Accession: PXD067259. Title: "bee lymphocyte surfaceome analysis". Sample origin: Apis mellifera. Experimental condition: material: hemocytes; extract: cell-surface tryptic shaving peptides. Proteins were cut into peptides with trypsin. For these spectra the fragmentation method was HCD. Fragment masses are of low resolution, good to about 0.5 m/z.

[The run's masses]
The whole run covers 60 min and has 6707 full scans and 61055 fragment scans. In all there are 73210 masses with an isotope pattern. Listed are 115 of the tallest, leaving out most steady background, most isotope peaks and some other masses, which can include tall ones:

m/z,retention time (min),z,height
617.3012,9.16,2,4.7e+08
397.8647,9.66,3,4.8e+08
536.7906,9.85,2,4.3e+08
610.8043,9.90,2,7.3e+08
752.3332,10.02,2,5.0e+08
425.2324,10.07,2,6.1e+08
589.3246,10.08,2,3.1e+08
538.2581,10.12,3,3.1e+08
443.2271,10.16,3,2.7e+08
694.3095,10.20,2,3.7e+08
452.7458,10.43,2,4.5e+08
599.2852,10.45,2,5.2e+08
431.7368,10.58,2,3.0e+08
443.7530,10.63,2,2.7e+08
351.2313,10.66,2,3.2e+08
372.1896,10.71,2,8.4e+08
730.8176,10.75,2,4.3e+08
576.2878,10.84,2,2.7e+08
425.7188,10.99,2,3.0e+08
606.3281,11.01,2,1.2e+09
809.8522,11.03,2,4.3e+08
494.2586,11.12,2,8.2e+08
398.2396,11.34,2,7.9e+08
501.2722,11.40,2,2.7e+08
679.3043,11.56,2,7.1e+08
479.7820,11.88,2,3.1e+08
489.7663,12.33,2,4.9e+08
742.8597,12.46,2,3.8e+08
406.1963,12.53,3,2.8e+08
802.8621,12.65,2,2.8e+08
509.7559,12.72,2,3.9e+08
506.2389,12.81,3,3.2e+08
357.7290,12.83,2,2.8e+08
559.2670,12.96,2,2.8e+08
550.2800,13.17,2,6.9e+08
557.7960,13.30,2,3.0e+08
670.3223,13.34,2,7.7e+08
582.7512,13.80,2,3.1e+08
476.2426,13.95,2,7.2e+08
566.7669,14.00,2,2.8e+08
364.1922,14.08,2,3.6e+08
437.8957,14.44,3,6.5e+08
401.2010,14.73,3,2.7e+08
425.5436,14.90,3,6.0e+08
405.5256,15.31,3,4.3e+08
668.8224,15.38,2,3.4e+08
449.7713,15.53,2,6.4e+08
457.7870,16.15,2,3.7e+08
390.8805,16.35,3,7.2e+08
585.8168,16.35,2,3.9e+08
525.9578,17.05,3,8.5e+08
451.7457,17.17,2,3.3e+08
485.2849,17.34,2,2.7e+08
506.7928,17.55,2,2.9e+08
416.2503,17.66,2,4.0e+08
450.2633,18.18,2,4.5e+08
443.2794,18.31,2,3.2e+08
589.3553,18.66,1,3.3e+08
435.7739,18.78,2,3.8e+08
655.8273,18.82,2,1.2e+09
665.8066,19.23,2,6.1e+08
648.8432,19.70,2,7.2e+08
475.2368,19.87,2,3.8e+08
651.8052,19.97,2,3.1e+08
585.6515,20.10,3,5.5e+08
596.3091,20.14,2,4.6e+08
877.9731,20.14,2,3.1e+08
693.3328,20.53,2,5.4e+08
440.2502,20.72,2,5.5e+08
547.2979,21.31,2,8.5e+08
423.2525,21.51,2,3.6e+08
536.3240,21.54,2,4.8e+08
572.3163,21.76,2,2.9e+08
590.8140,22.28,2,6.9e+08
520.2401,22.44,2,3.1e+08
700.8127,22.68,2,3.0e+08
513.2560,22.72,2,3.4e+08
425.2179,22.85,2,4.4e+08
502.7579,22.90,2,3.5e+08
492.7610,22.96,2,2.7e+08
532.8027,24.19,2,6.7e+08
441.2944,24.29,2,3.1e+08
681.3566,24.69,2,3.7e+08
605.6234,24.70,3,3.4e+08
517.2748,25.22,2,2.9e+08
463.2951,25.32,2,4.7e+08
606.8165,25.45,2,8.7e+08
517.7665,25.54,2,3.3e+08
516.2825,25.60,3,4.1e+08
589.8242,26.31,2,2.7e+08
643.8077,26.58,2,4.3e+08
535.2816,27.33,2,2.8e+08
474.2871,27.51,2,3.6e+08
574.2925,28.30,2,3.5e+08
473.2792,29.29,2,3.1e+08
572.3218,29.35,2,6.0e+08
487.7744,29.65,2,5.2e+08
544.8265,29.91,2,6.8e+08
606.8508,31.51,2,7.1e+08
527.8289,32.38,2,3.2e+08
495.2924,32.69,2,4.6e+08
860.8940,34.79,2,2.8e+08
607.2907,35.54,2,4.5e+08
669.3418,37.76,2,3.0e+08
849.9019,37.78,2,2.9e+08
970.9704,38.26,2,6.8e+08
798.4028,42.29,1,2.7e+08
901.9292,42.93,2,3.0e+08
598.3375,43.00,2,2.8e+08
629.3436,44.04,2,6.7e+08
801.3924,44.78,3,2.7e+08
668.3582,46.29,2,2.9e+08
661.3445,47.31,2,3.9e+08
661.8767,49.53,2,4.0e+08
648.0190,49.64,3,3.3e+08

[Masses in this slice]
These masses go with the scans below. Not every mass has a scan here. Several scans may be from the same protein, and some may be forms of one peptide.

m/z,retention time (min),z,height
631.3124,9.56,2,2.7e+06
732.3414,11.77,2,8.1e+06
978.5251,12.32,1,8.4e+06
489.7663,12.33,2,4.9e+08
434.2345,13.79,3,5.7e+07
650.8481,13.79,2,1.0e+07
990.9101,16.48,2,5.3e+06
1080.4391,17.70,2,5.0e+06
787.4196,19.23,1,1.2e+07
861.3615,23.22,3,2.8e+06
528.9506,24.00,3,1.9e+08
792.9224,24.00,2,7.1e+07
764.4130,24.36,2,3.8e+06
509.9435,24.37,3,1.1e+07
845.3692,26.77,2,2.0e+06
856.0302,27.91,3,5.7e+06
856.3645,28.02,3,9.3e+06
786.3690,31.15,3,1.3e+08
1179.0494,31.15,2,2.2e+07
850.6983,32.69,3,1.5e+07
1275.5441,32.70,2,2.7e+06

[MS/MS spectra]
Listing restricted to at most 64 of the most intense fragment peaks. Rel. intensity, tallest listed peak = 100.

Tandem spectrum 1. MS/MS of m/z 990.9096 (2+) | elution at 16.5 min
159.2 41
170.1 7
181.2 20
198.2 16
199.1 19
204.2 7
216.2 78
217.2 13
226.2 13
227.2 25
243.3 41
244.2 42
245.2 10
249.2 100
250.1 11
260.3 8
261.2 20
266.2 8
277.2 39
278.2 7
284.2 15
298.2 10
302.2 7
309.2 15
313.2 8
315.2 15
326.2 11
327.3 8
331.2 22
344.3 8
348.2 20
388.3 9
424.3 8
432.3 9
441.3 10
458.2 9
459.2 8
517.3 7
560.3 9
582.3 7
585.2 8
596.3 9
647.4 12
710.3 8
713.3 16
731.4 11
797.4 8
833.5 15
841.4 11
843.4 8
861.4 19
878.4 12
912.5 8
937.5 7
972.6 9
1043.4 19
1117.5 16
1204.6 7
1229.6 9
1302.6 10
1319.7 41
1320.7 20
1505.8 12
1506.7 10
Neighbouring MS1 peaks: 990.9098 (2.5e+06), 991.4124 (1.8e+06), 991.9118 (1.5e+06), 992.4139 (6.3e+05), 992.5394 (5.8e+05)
Annotated peaks:
  159.2 immonium W
  243.3 y2-H2O
  244.2 y2-NH3
  249.2 a2
  261.2 y2
  277.2 b2
  331.2 y3-NH3
  348.2 y3
  458.2 y4-H2O
  833.5 a7
  843.4 b7-H2O
  861.4 b7
  1117.5 b9
  1204.6 b10
  1302.6 b11-NH3
  1319.7 b11
  1320.7 b11 iso1
  1505.8 b12
  1506.7 b12 iso1
Sequences that fit:
- YIMDNSHQQSDWQSQN | 0.99
Source protein: Bee antiviral protein-1 (bap-1, A0A222LPT2)

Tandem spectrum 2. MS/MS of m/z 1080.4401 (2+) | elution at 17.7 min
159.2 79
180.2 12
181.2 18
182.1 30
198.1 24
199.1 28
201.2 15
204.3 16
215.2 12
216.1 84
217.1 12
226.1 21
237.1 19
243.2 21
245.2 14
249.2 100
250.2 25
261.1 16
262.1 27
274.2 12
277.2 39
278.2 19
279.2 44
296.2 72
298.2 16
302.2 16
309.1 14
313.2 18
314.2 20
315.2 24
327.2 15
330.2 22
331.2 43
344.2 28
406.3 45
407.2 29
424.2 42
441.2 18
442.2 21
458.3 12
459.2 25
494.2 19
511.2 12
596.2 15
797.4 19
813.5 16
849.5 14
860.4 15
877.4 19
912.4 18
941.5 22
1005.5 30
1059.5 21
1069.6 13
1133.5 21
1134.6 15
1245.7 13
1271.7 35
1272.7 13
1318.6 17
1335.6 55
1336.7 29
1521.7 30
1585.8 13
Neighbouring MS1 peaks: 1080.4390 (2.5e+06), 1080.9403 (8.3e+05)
Annotated peaks:
  159.2 immonium W
  182.1 y1
  249.2 a2
  277.2 b2
  296.2 y2
  406.3 b3-H2O or y3-H2O
  424.2 y3 or b3
  494.2 y4-NH3
  511.2 y4
  849.5 a7
  860.4 b7-NH3
  877.4 b7
  1005.5 b8
  1133.5 b9
  1134.6 b9 iso1
  1318.6 b11-NH3
  1335.6 b11
  1336.7 b11 iso1
  1521.7 b12
Sequences that fit:
- YIM[+15.9949]DNSHQQSDWQSQNY | 0.99
Source protein: Bee antiviral protein-1 (bap-1, A0A222LPT2)

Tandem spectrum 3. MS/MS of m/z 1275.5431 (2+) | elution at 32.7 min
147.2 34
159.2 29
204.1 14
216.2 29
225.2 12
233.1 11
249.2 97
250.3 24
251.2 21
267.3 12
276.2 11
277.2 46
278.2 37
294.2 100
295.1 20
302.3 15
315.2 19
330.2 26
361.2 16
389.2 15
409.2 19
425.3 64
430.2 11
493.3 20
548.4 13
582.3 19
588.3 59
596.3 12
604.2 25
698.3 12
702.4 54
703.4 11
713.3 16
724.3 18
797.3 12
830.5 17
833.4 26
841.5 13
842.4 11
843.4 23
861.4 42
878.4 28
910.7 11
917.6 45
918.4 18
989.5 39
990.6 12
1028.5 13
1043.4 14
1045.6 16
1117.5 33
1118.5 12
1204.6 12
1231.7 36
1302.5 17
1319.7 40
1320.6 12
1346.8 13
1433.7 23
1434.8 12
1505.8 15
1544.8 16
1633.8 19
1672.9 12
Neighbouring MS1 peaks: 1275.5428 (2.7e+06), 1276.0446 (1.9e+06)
Compared with scan 1, the neutral mass is about 569.27 Da heavier. The peaks in common include scan 1's b2, b7, b9, b10, b11 and b12. Moved by the same mass: that scan's y2 to 830.5 (y6 here), y3 to 917.6 (y7 here).
Annotated peaks:
  147.2 y1
  159.2 immonium W
  249.2 a2
  276.2 y2-H2O
  277.2 b2
  294.2 y2
  425.3 y3
  588.3 y4
  702.4 y5
  703.4 y5 iso1
  724.3 b6
  830.5 y6
  833.4 a7
  843.4 b7-H2O
  861.4 b7
  917.6 y7
  918.4 y7 iso1
  989.5 b8
  990.6 b8 iso1
  1028.5 y8-NH3
  1045.6 y8
  1117.5 b9
  1118.5 b9 iso1
  1204.6 b10
  1231.7 y9
  1302.5 b11-NH3
  1319.7 b11
  1320.6 b11 iso1
  1346.8 y10
  1433.7 y11
  1434.8 y11 iso1
  1505.8 b12
  1633.8 b13
Sequences that fit:
- YIMDNSHQQSDWQSQNYMFK | 0.99
Source protein: Bee antiviral protein-1 (bap-1, A0A222LPT2)

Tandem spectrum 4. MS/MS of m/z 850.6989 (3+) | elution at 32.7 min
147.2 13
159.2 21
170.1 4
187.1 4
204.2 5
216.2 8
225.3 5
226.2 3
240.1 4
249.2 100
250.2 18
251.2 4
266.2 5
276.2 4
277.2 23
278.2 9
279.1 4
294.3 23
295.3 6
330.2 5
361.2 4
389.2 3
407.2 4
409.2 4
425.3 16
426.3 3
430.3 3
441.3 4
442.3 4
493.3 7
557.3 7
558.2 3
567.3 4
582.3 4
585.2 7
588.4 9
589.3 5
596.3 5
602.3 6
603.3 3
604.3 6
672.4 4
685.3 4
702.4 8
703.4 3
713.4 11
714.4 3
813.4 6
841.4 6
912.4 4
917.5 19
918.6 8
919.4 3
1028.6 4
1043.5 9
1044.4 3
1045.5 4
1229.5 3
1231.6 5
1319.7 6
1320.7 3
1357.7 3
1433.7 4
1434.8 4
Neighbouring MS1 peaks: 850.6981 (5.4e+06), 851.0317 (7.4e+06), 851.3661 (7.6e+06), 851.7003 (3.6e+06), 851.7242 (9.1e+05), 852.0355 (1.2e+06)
Same neutral mass as scan 3, at another charge and at about the same time. Recurring here: scan 3's y2, y3, y4, y5, y7, y8, y9 and y11.
Annotated peaks:
  147.2 y1
  159.2 immonium W
  249.2 a2
  277.2 b2
  294.3 y2
  425.3 y3
  426.3 y3 iso1
  588.4 y4
  589.3 y4 iso1
  702.4 y5
  703.4 y5 iso1
  813.4 y6-NH3
  917.5 y7
  918.6 y7 iso1
  1028.6 y8-NH3
  1045.5 y8
  1231.6 y9
  1319.7 b11
  1320.7 b11 iso1
  1433.7 y11
  1434.8 y11 iso1
Sequences that fit:
- YIMDNSHQQSDWQSQNYMFK | 0.99
Source protein: Bee antiviral protein-1 (bap-1, A0A222LPT2)

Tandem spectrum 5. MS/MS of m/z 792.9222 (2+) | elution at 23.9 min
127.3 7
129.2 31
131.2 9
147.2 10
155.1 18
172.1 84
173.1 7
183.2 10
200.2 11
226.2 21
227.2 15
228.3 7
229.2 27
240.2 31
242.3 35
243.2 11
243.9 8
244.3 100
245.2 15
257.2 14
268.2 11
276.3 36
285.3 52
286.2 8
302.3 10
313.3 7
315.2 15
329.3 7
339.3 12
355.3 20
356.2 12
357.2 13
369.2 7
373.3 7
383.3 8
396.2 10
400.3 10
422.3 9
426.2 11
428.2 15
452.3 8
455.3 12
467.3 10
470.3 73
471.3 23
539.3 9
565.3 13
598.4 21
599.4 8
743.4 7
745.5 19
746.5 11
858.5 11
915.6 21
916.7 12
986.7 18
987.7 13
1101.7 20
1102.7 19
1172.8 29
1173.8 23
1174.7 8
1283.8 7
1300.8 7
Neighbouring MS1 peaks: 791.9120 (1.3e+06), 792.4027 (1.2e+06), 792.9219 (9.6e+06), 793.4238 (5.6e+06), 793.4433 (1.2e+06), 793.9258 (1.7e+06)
Annotated peaks:
  129.2 y1-H2O
  147.2 y1
  155.1 b2-NH3
  172.1 b2
  226.2 y2-H2O
  244.3 y2
  257.2 a3
  268.2 b3-NH3
  285.3 b3
  355.3 y3-H2O
  373.3 y3
  396.2 b4-NH3
  452.3 y4-H2O
  467.3 b5-NH3
  470.3 y4
  471.3 y4 iso1
  598.4 y5
  599.4 b6
  745.5 y6
  746.5 y6 iso1
  858.5 y7
  915.6 y8
  916.7 y8 iso1
  986.7 y9
  1101.7 y10
  1172.8 y11
  1173.8 y11 iso1
  1283.8 y12-NH3
  1300.8 y12
Sequences that fit:
- GNLQADAGIFKPEPK | 0.99
Source protein: Bee antiviral protein-1 (bap-1, A0A222LPT2)

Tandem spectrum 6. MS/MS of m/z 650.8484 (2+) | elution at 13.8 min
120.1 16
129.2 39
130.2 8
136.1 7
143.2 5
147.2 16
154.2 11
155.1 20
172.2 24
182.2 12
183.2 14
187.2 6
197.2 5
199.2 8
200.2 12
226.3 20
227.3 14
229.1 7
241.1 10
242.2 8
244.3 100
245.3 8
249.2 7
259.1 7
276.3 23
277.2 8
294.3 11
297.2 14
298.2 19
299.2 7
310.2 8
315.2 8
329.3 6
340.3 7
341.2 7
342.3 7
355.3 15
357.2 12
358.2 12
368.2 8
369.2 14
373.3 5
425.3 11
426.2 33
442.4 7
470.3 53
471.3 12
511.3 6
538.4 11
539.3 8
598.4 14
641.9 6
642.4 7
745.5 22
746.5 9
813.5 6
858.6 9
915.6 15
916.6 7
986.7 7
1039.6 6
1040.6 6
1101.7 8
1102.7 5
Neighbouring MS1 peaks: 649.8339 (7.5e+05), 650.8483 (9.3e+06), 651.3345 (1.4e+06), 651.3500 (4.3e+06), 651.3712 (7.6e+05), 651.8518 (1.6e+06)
Relative to scan 5, this peptide measures about 284.15 Da lighter. The peaks in common include that scan's y3, y4, y5, y6, y7, y8, y9 and y10. Shifted by that mass: that scan's b6 to 315.2 (b3 here).
Annotated peaks:
  120.1 immonium F
  129.2 y1-H2O
  147.2 y1
  172.2 a2
  182.2 b2-H2O
  183.2 b2-NH3
  200.2 b2
  226.3 y2-H2O
  244.3 y2
  297.2 b3-H2O
  298.2 b3-NH3
  315.2 b3
  355.3 y3-H2O
  358.2 a4
  368.2 b4-H2O
  369.2 b4-NH3
  373.3 y3
  425.3 b5-H2O
  426.2 b5-NH3
  470.3 y4
  471.3 y4 iso1
  538.4 b6-H2O
  598.4 y5
  641.9 precursor-H2O++
  745.5 y6
  746.5 y6 iso1
  813.5 b8-H2O
  858.6 y7
  915.6 y8
  916.6 y8 iso1
  986.7 y9
  1039.6 b10-H2O
  1040.6 b10-NH3
  1101.7 y10
  1102.7 y10 iso1
Sequences that fit:
- QADAGIFKPEPK | 0.99
Source protein: Bee antiviral protein-1 (bap-1, A0A222LPT2)

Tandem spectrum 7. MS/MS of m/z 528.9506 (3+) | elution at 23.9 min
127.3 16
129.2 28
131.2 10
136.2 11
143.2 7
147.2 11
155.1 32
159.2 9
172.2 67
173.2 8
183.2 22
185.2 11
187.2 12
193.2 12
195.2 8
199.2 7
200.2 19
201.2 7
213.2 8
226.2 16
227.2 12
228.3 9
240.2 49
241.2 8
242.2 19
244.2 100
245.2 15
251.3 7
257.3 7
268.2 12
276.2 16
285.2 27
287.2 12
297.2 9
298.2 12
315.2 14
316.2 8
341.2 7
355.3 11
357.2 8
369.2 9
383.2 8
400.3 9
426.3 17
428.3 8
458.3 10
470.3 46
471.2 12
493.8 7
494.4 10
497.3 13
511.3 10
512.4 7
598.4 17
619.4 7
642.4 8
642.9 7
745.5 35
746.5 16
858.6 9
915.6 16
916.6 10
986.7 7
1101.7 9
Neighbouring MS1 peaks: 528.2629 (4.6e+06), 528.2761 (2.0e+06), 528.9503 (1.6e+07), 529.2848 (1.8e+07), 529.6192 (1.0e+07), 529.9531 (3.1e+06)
The same neutral mass as scan 5, at another charge and at about the same time. Shared peaks include scan 5's y2, y4, y5, y6, y7, y8, y9 and y10.
Annotated peaks:
  129.2 y1-H2O
  143.2 b3++
  147.2 y1
  155.1 b2-NH3
  172.2 b2
  187.2 y3++
  226.2 y2-H2O
  244.2 y2
  257.3 a3
  268.2 b3-NH3
  285.2 b3
  287.2 y7+++
  355.3 y3-H2O or b8-H2O++
  458.3 y8++
  470.3 y4
  471.2 y4 iso1
  493.8 y9++
  598.4 y5
  745.5 y6
  746.5 y6 iso1
  858.6 y7
  915.6 y8
  916.6 y8 iso1
  986.7 y9
  1101.7 y10
Sequences that fit:
- GNLQADAGIFKPEPK | 0.99
Source protein: Bee antiviral protein-1 (bap-1, A0A222LPT2)

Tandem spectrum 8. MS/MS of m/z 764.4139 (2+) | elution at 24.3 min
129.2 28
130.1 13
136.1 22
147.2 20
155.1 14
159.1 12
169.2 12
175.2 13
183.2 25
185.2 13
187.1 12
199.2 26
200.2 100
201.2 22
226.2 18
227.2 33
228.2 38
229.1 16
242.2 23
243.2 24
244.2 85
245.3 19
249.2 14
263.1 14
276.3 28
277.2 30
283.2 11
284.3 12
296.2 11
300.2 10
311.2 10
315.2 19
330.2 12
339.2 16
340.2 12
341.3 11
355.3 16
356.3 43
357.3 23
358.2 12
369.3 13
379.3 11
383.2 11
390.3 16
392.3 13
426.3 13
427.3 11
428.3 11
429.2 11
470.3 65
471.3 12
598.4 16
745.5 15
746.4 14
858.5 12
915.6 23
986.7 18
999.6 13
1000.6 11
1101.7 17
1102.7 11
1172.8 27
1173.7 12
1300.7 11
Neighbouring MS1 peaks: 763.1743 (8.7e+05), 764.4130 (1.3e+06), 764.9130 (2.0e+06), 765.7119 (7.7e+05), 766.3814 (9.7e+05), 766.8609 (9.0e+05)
Relative to scan 5, the neutral mass is about 57.02 Da lighter. The peaks in common include scan 5's y5, y6, y7, y8, y9, y10, y11 and y12. Moved by the same mass: scan 5's b3 to 228.2 (b2 here).
Annotated peaks:
  129.2 y1-H2O
  147.2 y1
  200.2 a2
  226.2 y2-H2O
  227.2 y2-NH3
  228.2 b2
  244.2 y2
  339.2 b3-NH3
  355.3 y3-H2O
  356.3 b3
  427.3 b4
  470.3 y4
  471.3 y4 iso1
  598.4 y5
  745.5 y6
  858.5 y7
  915.6 y8
  986.7 y9
  1101.7 y10
  1102.7 y10 iso1
  1172.8 y11
  1173.7 y11 iso1
  1300.7 y12
Sequences that fit:
- NLQADAGIFKPEPK | 0.99
Source protein: Bee antiviral protein-1 (bap-1, A0A222LPT2)

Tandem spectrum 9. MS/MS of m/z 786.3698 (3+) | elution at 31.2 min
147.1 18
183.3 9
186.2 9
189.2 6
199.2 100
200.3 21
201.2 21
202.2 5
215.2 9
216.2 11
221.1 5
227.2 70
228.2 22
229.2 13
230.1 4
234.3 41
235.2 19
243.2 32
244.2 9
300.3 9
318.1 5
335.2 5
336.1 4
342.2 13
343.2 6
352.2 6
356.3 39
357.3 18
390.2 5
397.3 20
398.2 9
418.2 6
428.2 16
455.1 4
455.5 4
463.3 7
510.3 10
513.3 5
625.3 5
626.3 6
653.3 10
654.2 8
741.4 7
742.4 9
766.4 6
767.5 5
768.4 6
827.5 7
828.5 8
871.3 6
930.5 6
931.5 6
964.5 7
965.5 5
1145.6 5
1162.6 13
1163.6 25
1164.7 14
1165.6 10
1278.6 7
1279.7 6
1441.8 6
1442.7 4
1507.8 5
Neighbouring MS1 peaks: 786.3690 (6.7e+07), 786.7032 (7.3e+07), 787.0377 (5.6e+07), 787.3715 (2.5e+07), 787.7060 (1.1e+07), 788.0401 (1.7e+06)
Annotated peaks:
  147.1 y1
  199.2 a2
  216.2 y2-H2O
  227.2 b2
  234.3 y2
  356.3 b3
  397.3 y3
  510.3 y4
  625.3 y5
  827.5 y7
  964.5 y8
  965.5 y8 iso1
  1145.6 y10-NH3
  1162.6 y10
Sequences that fit:
- ILEVYGGGQYDPTHSDDIYSK | 0.99
Source protein: Bee antiviral protein-1 (bap-1, A0A222LPT2)

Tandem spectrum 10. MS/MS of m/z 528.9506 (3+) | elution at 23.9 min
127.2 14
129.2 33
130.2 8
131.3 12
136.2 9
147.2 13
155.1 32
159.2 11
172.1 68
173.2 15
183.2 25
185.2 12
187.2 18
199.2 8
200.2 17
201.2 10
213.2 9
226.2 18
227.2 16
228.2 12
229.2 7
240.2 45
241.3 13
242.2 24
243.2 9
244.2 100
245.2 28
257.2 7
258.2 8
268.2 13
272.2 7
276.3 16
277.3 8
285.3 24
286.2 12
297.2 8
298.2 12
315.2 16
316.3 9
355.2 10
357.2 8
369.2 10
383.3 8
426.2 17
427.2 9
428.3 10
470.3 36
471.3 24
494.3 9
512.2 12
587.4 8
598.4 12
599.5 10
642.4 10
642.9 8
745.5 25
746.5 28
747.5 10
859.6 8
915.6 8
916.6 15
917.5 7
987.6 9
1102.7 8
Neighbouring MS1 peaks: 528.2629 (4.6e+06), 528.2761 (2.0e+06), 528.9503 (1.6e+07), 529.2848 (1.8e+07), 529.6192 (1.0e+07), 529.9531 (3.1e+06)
The same precursor as scan 7 and at about the same time. Recurring here: scan 7's b3, y1, y2, y3++, y4, y5, y6 and y8.
Annotated peaks:
  129.2 y1-H2O
  147.2 y1
  155.1 b2-NH3
  172.1 b2
  187.2 y3++
  226.2 y2-H2O
  244.2 y2
  257.2 a3
  285.3 b3
  355.2 y3-H2O or b8-H2O++
  470.3 y4
  598.4 y5
  745.5 y6
  915.6 y8
  987.6 b10
Sequences that fit:
- GNLQADAGIFKPEPK | 0.99
Source protein: Bee antiviral protein-1 (bap-1, A0A222LPT2)

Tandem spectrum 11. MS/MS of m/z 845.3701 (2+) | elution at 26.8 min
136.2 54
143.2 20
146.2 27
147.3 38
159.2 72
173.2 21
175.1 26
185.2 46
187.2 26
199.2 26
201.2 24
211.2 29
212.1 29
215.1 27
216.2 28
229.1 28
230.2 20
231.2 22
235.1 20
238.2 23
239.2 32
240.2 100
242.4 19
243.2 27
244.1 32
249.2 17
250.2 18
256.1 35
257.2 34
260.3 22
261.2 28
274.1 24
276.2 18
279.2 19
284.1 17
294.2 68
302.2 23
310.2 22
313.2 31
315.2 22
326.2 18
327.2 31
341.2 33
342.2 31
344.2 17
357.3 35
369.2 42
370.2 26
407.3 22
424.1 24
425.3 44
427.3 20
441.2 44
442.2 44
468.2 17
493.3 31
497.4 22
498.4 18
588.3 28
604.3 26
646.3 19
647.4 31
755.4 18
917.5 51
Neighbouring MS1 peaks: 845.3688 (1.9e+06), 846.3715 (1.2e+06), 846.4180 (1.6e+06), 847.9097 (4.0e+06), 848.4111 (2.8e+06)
Against scan 3, this peptide measures about 860.35 Da lighter. Recurring here: scan 3's y1, y2, y3, y4 and y7. Shifted by that mass: scan 3's b10 to 344.2 (b3 here).
Annotated peaks:
  136.2 immonium Y
  147.3 y1
  159.2 immonium W
  229.1 a2
  239.2 b2-H2O
  240.2 b2-NH3
  276.2 y2-H2O
  294.2 y2
  326.2 b3-H2O
  327.2 b3-NH3
  344.2 b3
  407.3 y3-H2O
  425.3 y3
  441.2 b4-H2O
  588.3 y4
  755.4 b6-H2O
  917.5 y7
Sequences that fit:
- QQSDWQSQNYMFK | 0.99
Source protein: Bee antiviral protein-1 (bap-1, A0A222LPT2)

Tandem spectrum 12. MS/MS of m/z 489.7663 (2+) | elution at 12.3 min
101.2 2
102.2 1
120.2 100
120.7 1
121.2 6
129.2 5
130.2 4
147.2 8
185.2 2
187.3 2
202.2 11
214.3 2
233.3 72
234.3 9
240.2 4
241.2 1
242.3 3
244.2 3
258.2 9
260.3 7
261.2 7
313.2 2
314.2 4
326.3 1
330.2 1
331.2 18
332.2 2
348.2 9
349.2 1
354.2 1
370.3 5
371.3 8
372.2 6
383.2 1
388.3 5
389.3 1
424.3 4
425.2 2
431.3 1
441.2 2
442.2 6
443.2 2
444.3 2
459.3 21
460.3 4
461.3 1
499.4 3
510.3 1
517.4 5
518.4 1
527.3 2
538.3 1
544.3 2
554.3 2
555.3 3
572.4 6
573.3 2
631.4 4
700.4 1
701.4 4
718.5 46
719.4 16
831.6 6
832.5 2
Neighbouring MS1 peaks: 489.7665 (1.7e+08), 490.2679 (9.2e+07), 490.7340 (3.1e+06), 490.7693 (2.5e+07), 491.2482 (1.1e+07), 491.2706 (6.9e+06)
Annotated peaks:
  129.2 y1-H2O
  147.2 y1
  233.3 a2
  242.3 y2-H2O
  260.3 y2
  261.2 b2
  331.2 b3-NH3
  348.2 b3
  370.3 y3-H2O
  371.3 y3-NH3
  388.3 y3
  389.3 y3 iso1
  444.3 b4-H2O
  499.4 y4-H2O
  517.4 y4
  518.4 y4 iso1
  631.4 y5
  718.5 y6
  719.4 b6
  831.6 y7
  832.5 b7
Sequences that fit:
- FISNEQIK | 0.99
Source protein: Bee antiviral protein-1 (bap-1, A0A222LPT2)

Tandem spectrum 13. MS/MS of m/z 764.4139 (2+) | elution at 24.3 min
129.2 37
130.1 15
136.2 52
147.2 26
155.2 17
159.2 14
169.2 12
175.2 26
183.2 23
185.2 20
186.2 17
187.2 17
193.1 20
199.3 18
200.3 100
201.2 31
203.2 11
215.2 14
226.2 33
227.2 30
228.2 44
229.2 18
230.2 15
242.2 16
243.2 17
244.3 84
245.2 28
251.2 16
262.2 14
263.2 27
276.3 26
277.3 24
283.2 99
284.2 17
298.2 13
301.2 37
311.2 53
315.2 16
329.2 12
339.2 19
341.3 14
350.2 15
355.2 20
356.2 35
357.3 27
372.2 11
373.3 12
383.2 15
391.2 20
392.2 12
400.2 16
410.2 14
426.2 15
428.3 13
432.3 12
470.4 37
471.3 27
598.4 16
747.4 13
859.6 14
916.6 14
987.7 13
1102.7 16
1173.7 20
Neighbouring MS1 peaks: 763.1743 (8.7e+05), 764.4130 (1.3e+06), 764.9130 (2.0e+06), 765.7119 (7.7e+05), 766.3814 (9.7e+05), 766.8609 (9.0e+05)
The same precursor as scan 8 and at about the same time. Shared peaks include that scan's b2, b3, y1, y2, y4 and y5.
Annotated peaks:
  129.2 y1-H2O
  147.2 y1
  200.3 a2
  226.2 y2-H2O
  228.2 b2
  244.3 y2
  339.2 b3-NH3
  356.2 b3
  373.3 y3
  410.2 b4-NH3
  470.4 y4
  598.4 y5
Sequences that fit:
- NLQADAGIFKPEPK | 0.99
Source protein: Bee antiviral protein-1 (bap-1, A0A222LPT2)

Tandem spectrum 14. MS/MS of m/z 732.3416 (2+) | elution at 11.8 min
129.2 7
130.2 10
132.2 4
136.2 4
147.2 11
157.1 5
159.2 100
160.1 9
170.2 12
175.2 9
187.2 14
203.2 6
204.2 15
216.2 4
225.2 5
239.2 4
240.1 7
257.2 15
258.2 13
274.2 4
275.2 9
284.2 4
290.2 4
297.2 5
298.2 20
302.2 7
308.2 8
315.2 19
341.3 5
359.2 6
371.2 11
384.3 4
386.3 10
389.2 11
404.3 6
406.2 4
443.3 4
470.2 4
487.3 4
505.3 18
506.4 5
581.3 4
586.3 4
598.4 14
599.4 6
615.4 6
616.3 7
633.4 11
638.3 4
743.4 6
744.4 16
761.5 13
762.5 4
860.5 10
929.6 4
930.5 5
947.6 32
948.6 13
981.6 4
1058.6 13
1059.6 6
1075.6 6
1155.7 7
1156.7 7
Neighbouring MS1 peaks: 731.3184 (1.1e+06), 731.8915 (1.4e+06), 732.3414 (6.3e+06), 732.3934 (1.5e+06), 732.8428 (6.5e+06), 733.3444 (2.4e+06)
Annotated peaks:
  129.2 y1-H2O
  130.2 y1-NH3
  147.2 y1
  159.2 immonium W
  175.2 a2
  203.2 b2
  257.2 y2-H2O
  275.2 y2
  371.2 b3-H2O
  386.3 y3-H2O
  389.2 b3
  404.3 y3
  487.3 y4-H2O
  505.3 y4
  506.4 y4 iso1
  586.3 b5-H2O
  615.4 y5-H2O
  616.3 y5-NH3
  633.4 y5
  743.4 y6-H2O
  744.4 y6-NH3
  761.5 y6
  762.5 y6 iso1
  860.5 y7
  929.6 y8-H2O
  930.5 y8-NH3
  947.6 y8
  948.6 y8 iso1
  1058.6 y9-NH3
  1059.6 y9-NH3 iso1
  1075.6 y9
Sequences that fit:
- SDWQSVQQTEQK | 0.99
Source protein: Bee antiviral protein-1 (bap-1, A0A222LPT2)

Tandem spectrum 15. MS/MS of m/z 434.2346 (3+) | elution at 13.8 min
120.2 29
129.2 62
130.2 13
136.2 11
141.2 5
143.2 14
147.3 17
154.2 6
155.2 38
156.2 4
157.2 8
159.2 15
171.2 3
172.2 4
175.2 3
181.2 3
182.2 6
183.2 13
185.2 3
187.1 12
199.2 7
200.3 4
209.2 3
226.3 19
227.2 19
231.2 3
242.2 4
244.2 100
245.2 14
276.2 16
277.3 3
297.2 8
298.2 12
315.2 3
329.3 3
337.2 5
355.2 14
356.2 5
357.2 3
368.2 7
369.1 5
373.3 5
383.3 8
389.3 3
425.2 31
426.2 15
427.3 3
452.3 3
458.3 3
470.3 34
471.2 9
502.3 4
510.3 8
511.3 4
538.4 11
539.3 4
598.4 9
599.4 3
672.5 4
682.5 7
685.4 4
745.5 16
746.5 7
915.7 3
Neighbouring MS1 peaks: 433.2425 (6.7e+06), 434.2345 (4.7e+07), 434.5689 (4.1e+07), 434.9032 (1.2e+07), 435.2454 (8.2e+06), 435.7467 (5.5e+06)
The same neutral mass as scan 6, at another charge and at about the same time. Recurring here: scan 6's b3, y1, y2, y4, y5, y6 and y8.
Annotated peaks:
  120.2 immonium F
  129.2 y1-H2O
  147.3 y1
  172.2 a2
  182.2 b2-H2O
  183.2 b2-NH3
  187.1 y3++
  226.3 y2-H2O
  244.2 y2
  297.2 b3-H2O
  298.2 b3-NH3
  315.2 b3
  355.2 y3-H2O
  425.2 b5-H2O
  452.3 y4-H2O
  458.3 y8++
  470.3 y4
  471.2 y4 iso1
  538.4 b6-H2O
  598.4 y5
  599.4 y5 iso1
  685.4 b7-H2O
  745.5 y6
  746.5 y6 iso1
  915.7 y8
Sequences that fit:
- QADAGIFKPEPK | 0.99
Source protein: Bee antiviral protein-1 (bap-1, A0A222LPT2)

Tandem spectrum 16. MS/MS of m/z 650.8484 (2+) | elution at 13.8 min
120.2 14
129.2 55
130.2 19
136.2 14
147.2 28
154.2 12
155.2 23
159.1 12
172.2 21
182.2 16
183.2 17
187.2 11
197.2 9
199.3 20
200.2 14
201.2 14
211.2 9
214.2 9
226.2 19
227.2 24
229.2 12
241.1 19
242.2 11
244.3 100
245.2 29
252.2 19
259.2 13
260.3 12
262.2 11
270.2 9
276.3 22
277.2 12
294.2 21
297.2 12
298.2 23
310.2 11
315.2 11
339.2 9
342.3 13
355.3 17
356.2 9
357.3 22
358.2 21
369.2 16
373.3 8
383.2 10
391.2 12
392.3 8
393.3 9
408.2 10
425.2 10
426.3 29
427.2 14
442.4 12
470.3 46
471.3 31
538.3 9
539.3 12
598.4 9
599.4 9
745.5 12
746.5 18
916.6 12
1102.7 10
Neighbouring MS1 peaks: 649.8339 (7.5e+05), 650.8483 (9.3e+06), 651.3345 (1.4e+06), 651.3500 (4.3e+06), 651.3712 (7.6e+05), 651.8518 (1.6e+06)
The same precursor as scan 6 and at about the same time. The peaks in common include that scan's b3, y1, y2, y3, y4, y5 and y6.
Annotated peaks:
  120.2 immonium F
  129.2 y1-H2O
  147.2 y1
  172.2 a2
  182.2 b2-H2O
  183.2 b2-NH3
  226.2 y2-H2O
  227.2 y2-NH3
  244.3 y2
  297.2 b3-H2O
  298.2 b3-NH3
  315.2 b3
  355.3 y3-H2O
  369.2 b4-NH3
  373.3 y3
  425.2 b5-H2O
  426.3 b5-NH3
  470.3 y4
  538.3 b6-H2O
  539.3 b6-NH3
  598.4 y5
  745.5 y6
Sequences that fit:
- QADAGIFKPEPK | 0.99
Source protein: Bee antiviral protein-1 (bap-1, A0A222LPT2)

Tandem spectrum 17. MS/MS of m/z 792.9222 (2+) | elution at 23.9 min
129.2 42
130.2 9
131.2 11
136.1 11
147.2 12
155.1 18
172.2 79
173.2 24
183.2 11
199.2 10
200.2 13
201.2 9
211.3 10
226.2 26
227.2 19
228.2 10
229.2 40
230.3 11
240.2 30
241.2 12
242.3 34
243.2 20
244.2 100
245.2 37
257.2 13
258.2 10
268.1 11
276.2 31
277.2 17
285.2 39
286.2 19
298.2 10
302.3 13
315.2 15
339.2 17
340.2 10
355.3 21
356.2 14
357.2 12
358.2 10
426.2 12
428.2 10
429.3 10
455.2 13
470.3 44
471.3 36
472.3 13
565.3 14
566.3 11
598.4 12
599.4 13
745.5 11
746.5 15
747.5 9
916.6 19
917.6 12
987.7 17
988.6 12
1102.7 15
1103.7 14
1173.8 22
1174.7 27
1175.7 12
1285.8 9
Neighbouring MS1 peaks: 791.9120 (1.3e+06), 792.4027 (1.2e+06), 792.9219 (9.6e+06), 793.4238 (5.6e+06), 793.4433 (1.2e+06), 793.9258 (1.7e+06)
Same precursor as scan 5 and at about the same time. Shared peaks include scan 5's b2, b3, b6, y1, y2, y4, y5 and y6.
Annotated peaks:
  129.2 y1-H2O
  147.2 y1
  155.1 b2-NH3
  172.2 b2
  226.2 y2-H2O
  244.2 y2
  257.2 a3
  268.1 b3-NH3
  285.2 b3
  355.3 y3-H2O
  470.3 y4
  598.4 y5
  599.4 b6
  745.5 y6
  987.7 b10
  988.6 b10 iso1
Sequences that fit:
- GNLQADAGIFKPEPK | 0.98
Source protein: Bee antiviral protein-1 (bap-1, A0A222LPT2)

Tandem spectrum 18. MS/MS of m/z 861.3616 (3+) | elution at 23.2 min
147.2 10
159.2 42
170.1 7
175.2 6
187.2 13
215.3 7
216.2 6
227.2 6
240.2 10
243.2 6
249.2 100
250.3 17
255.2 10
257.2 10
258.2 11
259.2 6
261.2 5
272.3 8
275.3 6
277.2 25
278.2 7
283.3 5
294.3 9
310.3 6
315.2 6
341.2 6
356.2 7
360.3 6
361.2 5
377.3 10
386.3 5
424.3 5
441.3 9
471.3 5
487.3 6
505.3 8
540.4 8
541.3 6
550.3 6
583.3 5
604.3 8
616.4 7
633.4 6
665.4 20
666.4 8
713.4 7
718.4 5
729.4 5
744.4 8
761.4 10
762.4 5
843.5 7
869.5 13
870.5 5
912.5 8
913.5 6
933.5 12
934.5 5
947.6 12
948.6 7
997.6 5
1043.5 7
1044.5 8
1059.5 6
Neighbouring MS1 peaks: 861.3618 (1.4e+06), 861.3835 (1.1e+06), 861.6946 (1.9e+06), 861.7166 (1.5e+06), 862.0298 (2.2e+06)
Compared with scan 4, the neutral mass is about 31.99 Da heavier. Shared peaks include scan 4's b2, y1 and y2.
Annotated peaks:
  147.2 y1
  159.2 immonium W
  249.2 a2
  277.2 b2
  294.3 y2
  441.3 y3
  604.3 y4
  718.4 y5
  761.4 b12++
  933.5 y7
  934.5 y7 iso1
  1043.5 y8-H2O
  1044.5 y8-NH3
Sequences that fit:
- YIM[+15.9949]DNSHQQSDWQSQNYM[+15.9949]FK | 0.90
Source protein: Bee antiviral protein-1 (bap-1, A0A222LPT2)

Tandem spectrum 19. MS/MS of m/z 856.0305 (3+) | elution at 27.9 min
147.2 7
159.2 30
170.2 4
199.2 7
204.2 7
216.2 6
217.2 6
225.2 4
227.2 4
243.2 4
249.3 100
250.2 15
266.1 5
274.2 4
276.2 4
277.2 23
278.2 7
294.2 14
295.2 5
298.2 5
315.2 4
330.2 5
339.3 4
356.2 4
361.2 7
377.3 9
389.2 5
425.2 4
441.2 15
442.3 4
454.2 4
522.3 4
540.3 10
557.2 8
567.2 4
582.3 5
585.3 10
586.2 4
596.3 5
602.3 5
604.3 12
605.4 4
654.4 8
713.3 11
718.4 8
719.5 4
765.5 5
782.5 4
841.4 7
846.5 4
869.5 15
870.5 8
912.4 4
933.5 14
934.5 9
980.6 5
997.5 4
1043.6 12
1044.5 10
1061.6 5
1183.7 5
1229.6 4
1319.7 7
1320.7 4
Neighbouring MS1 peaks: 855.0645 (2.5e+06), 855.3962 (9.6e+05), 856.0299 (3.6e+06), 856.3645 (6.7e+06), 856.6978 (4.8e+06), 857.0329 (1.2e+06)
Compared with scan 18, the neutral mass is about 15.99 Da lighter. Recurring here: scan 18's b2, y1, y2, y3, y4, y5 and y7.
Annotated peaks:
  147.2 y1
  159.2 immonium W
  249.3 a2
  276.2 y2-H2O
  277.2 b2
  294.2 y2
  441.2 y3
  442.3 y3 iso1
  604.3 y4
  605.4 y4 iso1
  718.4 y5
  719.5 y5 iso1
  846.5 y6
  933.5 y7
  934.5 y7 iso1
  1043.6 y8-H2O
  1061.6 y8
  1229.6 y9-H2O
  1319.7 b11
  1320.7 b11 iso1
Sequences that fit:
- YIMDNSHQQSDWQSQNYM[+15.9949]FK | 0.99
Source protein: Bee antiviral protein-1 (bap-1, A0A222LPT2)

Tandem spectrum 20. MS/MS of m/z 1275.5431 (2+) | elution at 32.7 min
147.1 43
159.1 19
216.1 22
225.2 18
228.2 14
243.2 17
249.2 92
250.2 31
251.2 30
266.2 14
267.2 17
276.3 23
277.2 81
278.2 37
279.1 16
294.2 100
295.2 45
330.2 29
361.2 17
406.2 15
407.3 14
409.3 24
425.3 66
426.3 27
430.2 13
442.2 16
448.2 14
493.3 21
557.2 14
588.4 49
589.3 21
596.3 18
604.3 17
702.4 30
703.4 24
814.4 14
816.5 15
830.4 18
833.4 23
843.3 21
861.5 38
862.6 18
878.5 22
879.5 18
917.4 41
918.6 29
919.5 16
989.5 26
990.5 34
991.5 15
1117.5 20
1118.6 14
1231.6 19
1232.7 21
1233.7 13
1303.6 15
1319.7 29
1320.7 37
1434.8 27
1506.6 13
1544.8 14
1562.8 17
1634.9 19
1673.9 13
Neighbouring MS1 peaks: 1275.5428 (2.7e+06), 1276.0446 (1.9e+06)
Same precursor as scan 3 and at about the same time. Recurring here: scan 3's y1, y2, y3, y4, y5, y6, y7 and y9.
Annotated peaks:
  147.1 y1
  159.1 immonium W
  249.2 a2
  276.3 y2-H2O
  277.2 b2
  294.2 y2
  425.3 y3
  588.4 y4
  589.3 y4 iso1
  702.4 y5
  830.4 y6
  833.4 a7
  843.3 b7-H2O
  861.5 b7
  862.6 b7 iso1
  917.4 y7
  918.6 y7 iso1
  989.5 b8
  1117.5 b9
  1118.6 b9 iso1
  1231.6 y9
  1319.7 b11
Sequences that fit:
- YIMDNSHQQSDWQSQNYMFK | 0.99
Source protein: Bee antiviral protein-1 (bap-1, A0A222LPT2)

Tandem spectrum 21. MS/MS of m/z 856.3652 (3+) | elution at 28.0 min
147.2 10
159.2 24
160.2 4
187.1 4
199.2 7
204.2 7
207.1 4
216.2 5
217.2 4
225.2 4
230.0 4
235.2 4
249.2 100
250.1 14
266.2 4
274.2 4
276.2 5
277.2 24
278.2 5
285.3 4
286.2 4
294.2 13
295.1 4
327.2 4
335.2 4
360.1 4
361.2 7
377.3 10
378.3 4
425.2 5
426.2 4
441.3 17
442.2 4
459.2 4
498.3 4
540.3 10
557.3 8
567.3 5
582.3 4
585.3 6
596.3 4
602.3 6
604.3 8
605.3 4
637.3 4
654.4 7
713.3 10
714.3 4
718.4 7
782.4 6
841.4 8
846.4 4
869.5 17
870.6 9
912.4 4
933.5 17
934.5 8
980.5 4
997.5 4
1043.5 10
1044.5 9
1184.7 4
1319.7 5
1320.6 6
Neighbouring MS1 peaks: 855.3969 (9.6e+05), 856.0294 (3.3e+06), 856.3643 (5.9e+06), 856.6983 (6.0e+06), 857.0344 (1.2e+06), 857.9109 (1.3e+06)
Annotated peaks:
  147.2 y1
  159.2 immonium W
  249.2 a2
  276.2 y2-H2O
  277.2 b2
  294.2 y2
  441.3 y3
  442.2 y3 iso1
  604.3 y4
  637.3 b5
  718.4 y5
  846.4 y6
  933.5 y7
  934.5 y7 iso1
  1043.5 y8-H2O
  1319.7 b11
Sequences that fit:
- YIMDNSHQQSDWQSQNYM[+15.9949]FK isolated at M+1 | 0.99
Source protein: Bee antiviral protein-1 (bap-1, A0A222LPT2)

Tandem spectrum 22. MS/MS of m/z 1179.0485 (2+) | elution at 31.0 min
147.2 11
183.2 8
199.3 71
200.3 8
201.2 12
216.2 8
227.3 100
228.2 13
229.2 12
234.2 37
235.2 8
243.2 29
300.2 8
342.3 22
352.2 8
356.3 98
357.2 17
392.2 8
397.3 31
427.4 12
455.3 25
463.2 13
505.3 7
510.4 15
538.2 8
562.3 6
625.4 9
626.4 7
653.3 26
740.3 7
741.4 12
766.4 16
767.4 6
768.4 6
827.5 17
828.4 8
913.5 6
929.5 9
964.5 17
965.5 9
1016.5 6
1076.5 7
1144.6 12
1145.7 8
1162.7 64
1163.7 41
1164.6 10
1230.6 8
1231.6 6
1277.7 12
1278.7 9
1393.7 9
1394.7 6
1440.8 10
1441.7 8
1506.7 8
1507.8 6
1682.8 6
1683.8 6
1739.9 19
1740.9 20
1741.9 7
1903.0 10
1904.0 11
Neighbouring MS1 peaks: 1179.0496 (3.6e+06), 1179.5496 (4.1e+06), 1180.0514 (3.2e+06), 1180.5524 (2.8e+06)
Same neutral mass as scan 9, in a different charge state and at about the same time. Shared peaks include scan 9's y1, y2, y3, y4, y5, y7, y8 and y10.
Annotated peaks:
  147.2 y1
  199.3 a2
  216.2 y2-H2O
  227.3 b2
  234.2 y2
  356.3 b3
  357.2 b3 iso1
  397.3 y3
  427.4 a4
  455.3 b4
  510.4 y4
  625.4 y5
  740.3 y6
  827.5 y7
  828.4 y7 iso1
  964.5 y8
  965.5 y8 iso1
  1144.6 y10-H2O
  1145.7 y10-H2O iso1
  1162.7 y10
  1163.7 y10 iso1
  1277.7 y11
  1278.7 y11 iso1
  1393.7 b13
  1394.7 b13 iso1
  1440.8 y12
  1441.7 y12 iso1
  1682.8 y15
  1683.8 y15 iso1
  1739.9 y16
  1740.9 y16 iso1
  1903.0 y17
  1904.0 y17 iso1
Sequences that fit:
- ILEVYGGGQYDPTHSDDIYSK | 0.99
Source protein: Bee antiviral protein-1 (bap-1, A0A222LPT2)

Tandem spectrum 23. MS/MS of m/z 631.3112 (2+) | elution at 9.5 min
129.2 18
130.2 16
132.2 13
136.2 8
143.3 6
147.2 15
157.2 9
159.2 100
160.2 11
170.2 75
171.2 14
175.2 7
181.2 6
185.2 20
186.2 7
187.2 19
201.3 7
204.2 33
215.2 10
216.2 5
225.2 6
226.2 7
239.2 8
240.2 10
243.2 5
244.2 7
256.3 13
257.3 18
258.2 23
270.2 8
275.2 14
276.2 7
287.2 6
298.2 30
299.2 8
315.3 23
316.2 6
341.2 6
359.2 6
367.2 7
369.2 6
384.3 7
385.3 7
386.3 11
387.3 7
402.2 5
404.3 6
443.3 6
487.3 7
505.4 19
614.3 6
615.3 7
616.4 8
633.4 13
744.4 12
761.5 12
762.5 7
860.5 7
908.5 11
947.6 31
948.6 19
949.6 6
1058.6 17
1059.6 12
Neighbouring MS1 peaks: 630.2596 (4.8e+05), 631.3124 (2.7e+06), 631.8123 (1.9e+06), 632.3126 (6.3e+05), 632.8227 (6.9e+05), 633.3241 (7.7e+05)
Against scan 14, the neutral mass is about 202.06 Da lighter. The peaks in common include that scan's y1, y2, y3, y4, y5, y6, y7 and y8.
Annotated peaks:
  129.2 y1-H2O
  147.2 y1
  257.3 y2-H2O
  258.2 y2-NH3
  275.2 y2
  287.2 a2
  298.2 b2-NH3
  315.3 b2
  384.3 b3-H2O
  386.3 y3-H2O
  402.2 b3
  404.3 y3
  487.3 y4-H2O
  505.4 y4
  616.4 y5-NH3
  633.4 y5
  744.4 y6-NH3
  761.5 y6
  762.5 y6 iso1
  860.5 y7
  947.6 y8
  948.6 y8 iso1
  1058.6 y9-NH3
  1059.6 y9-NH3 iso1
Sequences that fit:
- WQSVQQTEQK | 0.99
Source protein: Bee antiviral protein-1 (bap-1, A0A222LPT2)

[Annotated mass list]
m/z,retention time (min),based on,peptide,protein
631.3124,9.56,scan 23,WQSVQQTEQK,bap-1
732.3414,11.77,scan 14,SDWQSVQQTEQK,bap-1
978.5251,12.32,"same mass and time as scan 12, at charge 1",FISNEQIK,bap-1
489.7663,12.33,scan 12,FISNEQIK,bap-1
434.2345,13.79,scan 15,QADAGIFKPEPK,bap-1
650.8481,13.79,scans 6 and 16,QADAGIFKPEPK,bap-1
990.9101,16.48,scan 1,YIMDNSHQQSDWQSQN,bap-1
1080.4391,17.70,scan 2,YIM[+15.9949]DNSHQQSDWQSQNY,bap-1
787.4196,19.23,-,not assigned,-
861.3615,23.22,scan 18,YIM[+15.9949]DNSHQQSDWQSQNYM[+15.9949]FK,bap-1
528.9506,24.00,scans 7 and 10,GNLQADAGIFKPEPK,bap-1
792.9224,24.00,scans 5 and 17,GNLQADAGIFKPEPK,bap-1
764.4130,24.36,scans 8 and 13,NLQADAGIFKPEPK,bap-1
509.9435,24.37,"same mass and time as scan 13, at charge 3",NLQADAGIFKPEPK,bap-1
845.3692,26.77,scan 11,QQSDWQSQNYMFK,bap-1
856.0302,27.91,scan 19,YIMDNSHQQSDWQSQNYM[+15.9949]FK,bap-1
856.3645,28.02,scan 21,YIMDNSHQQSDWQSQNYM[+15.9949]FK isolated at M+1,bap-1
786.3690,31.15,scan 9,ILEVYGGGQYDPTHSDDIYSK,bap-1
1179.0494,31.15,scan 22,ILEVYGGGQYDPTHSDDIYSK,bap-1
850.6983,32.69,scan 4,YIMDNSHQQSDWQSQNYMFK,bap-1
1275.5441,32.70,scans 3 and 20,YIMDNSHQQSDWQSQNYMFK,bap-1

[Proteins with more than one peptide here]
- Scans 1, 2, 3, 4, 5, 6, 7, 8, 9, 10, 11, 12, 13, 14, 15, 16, 17, 18, 19, 20, 21, 22 and 23: 11 peptides of Bee antiviral protein-1 (bap-1, A0A222LPT2). These scans cover residues 1315-1326, 1350-1369, 1385-1407 and 1412-1432 of its 1511 residues.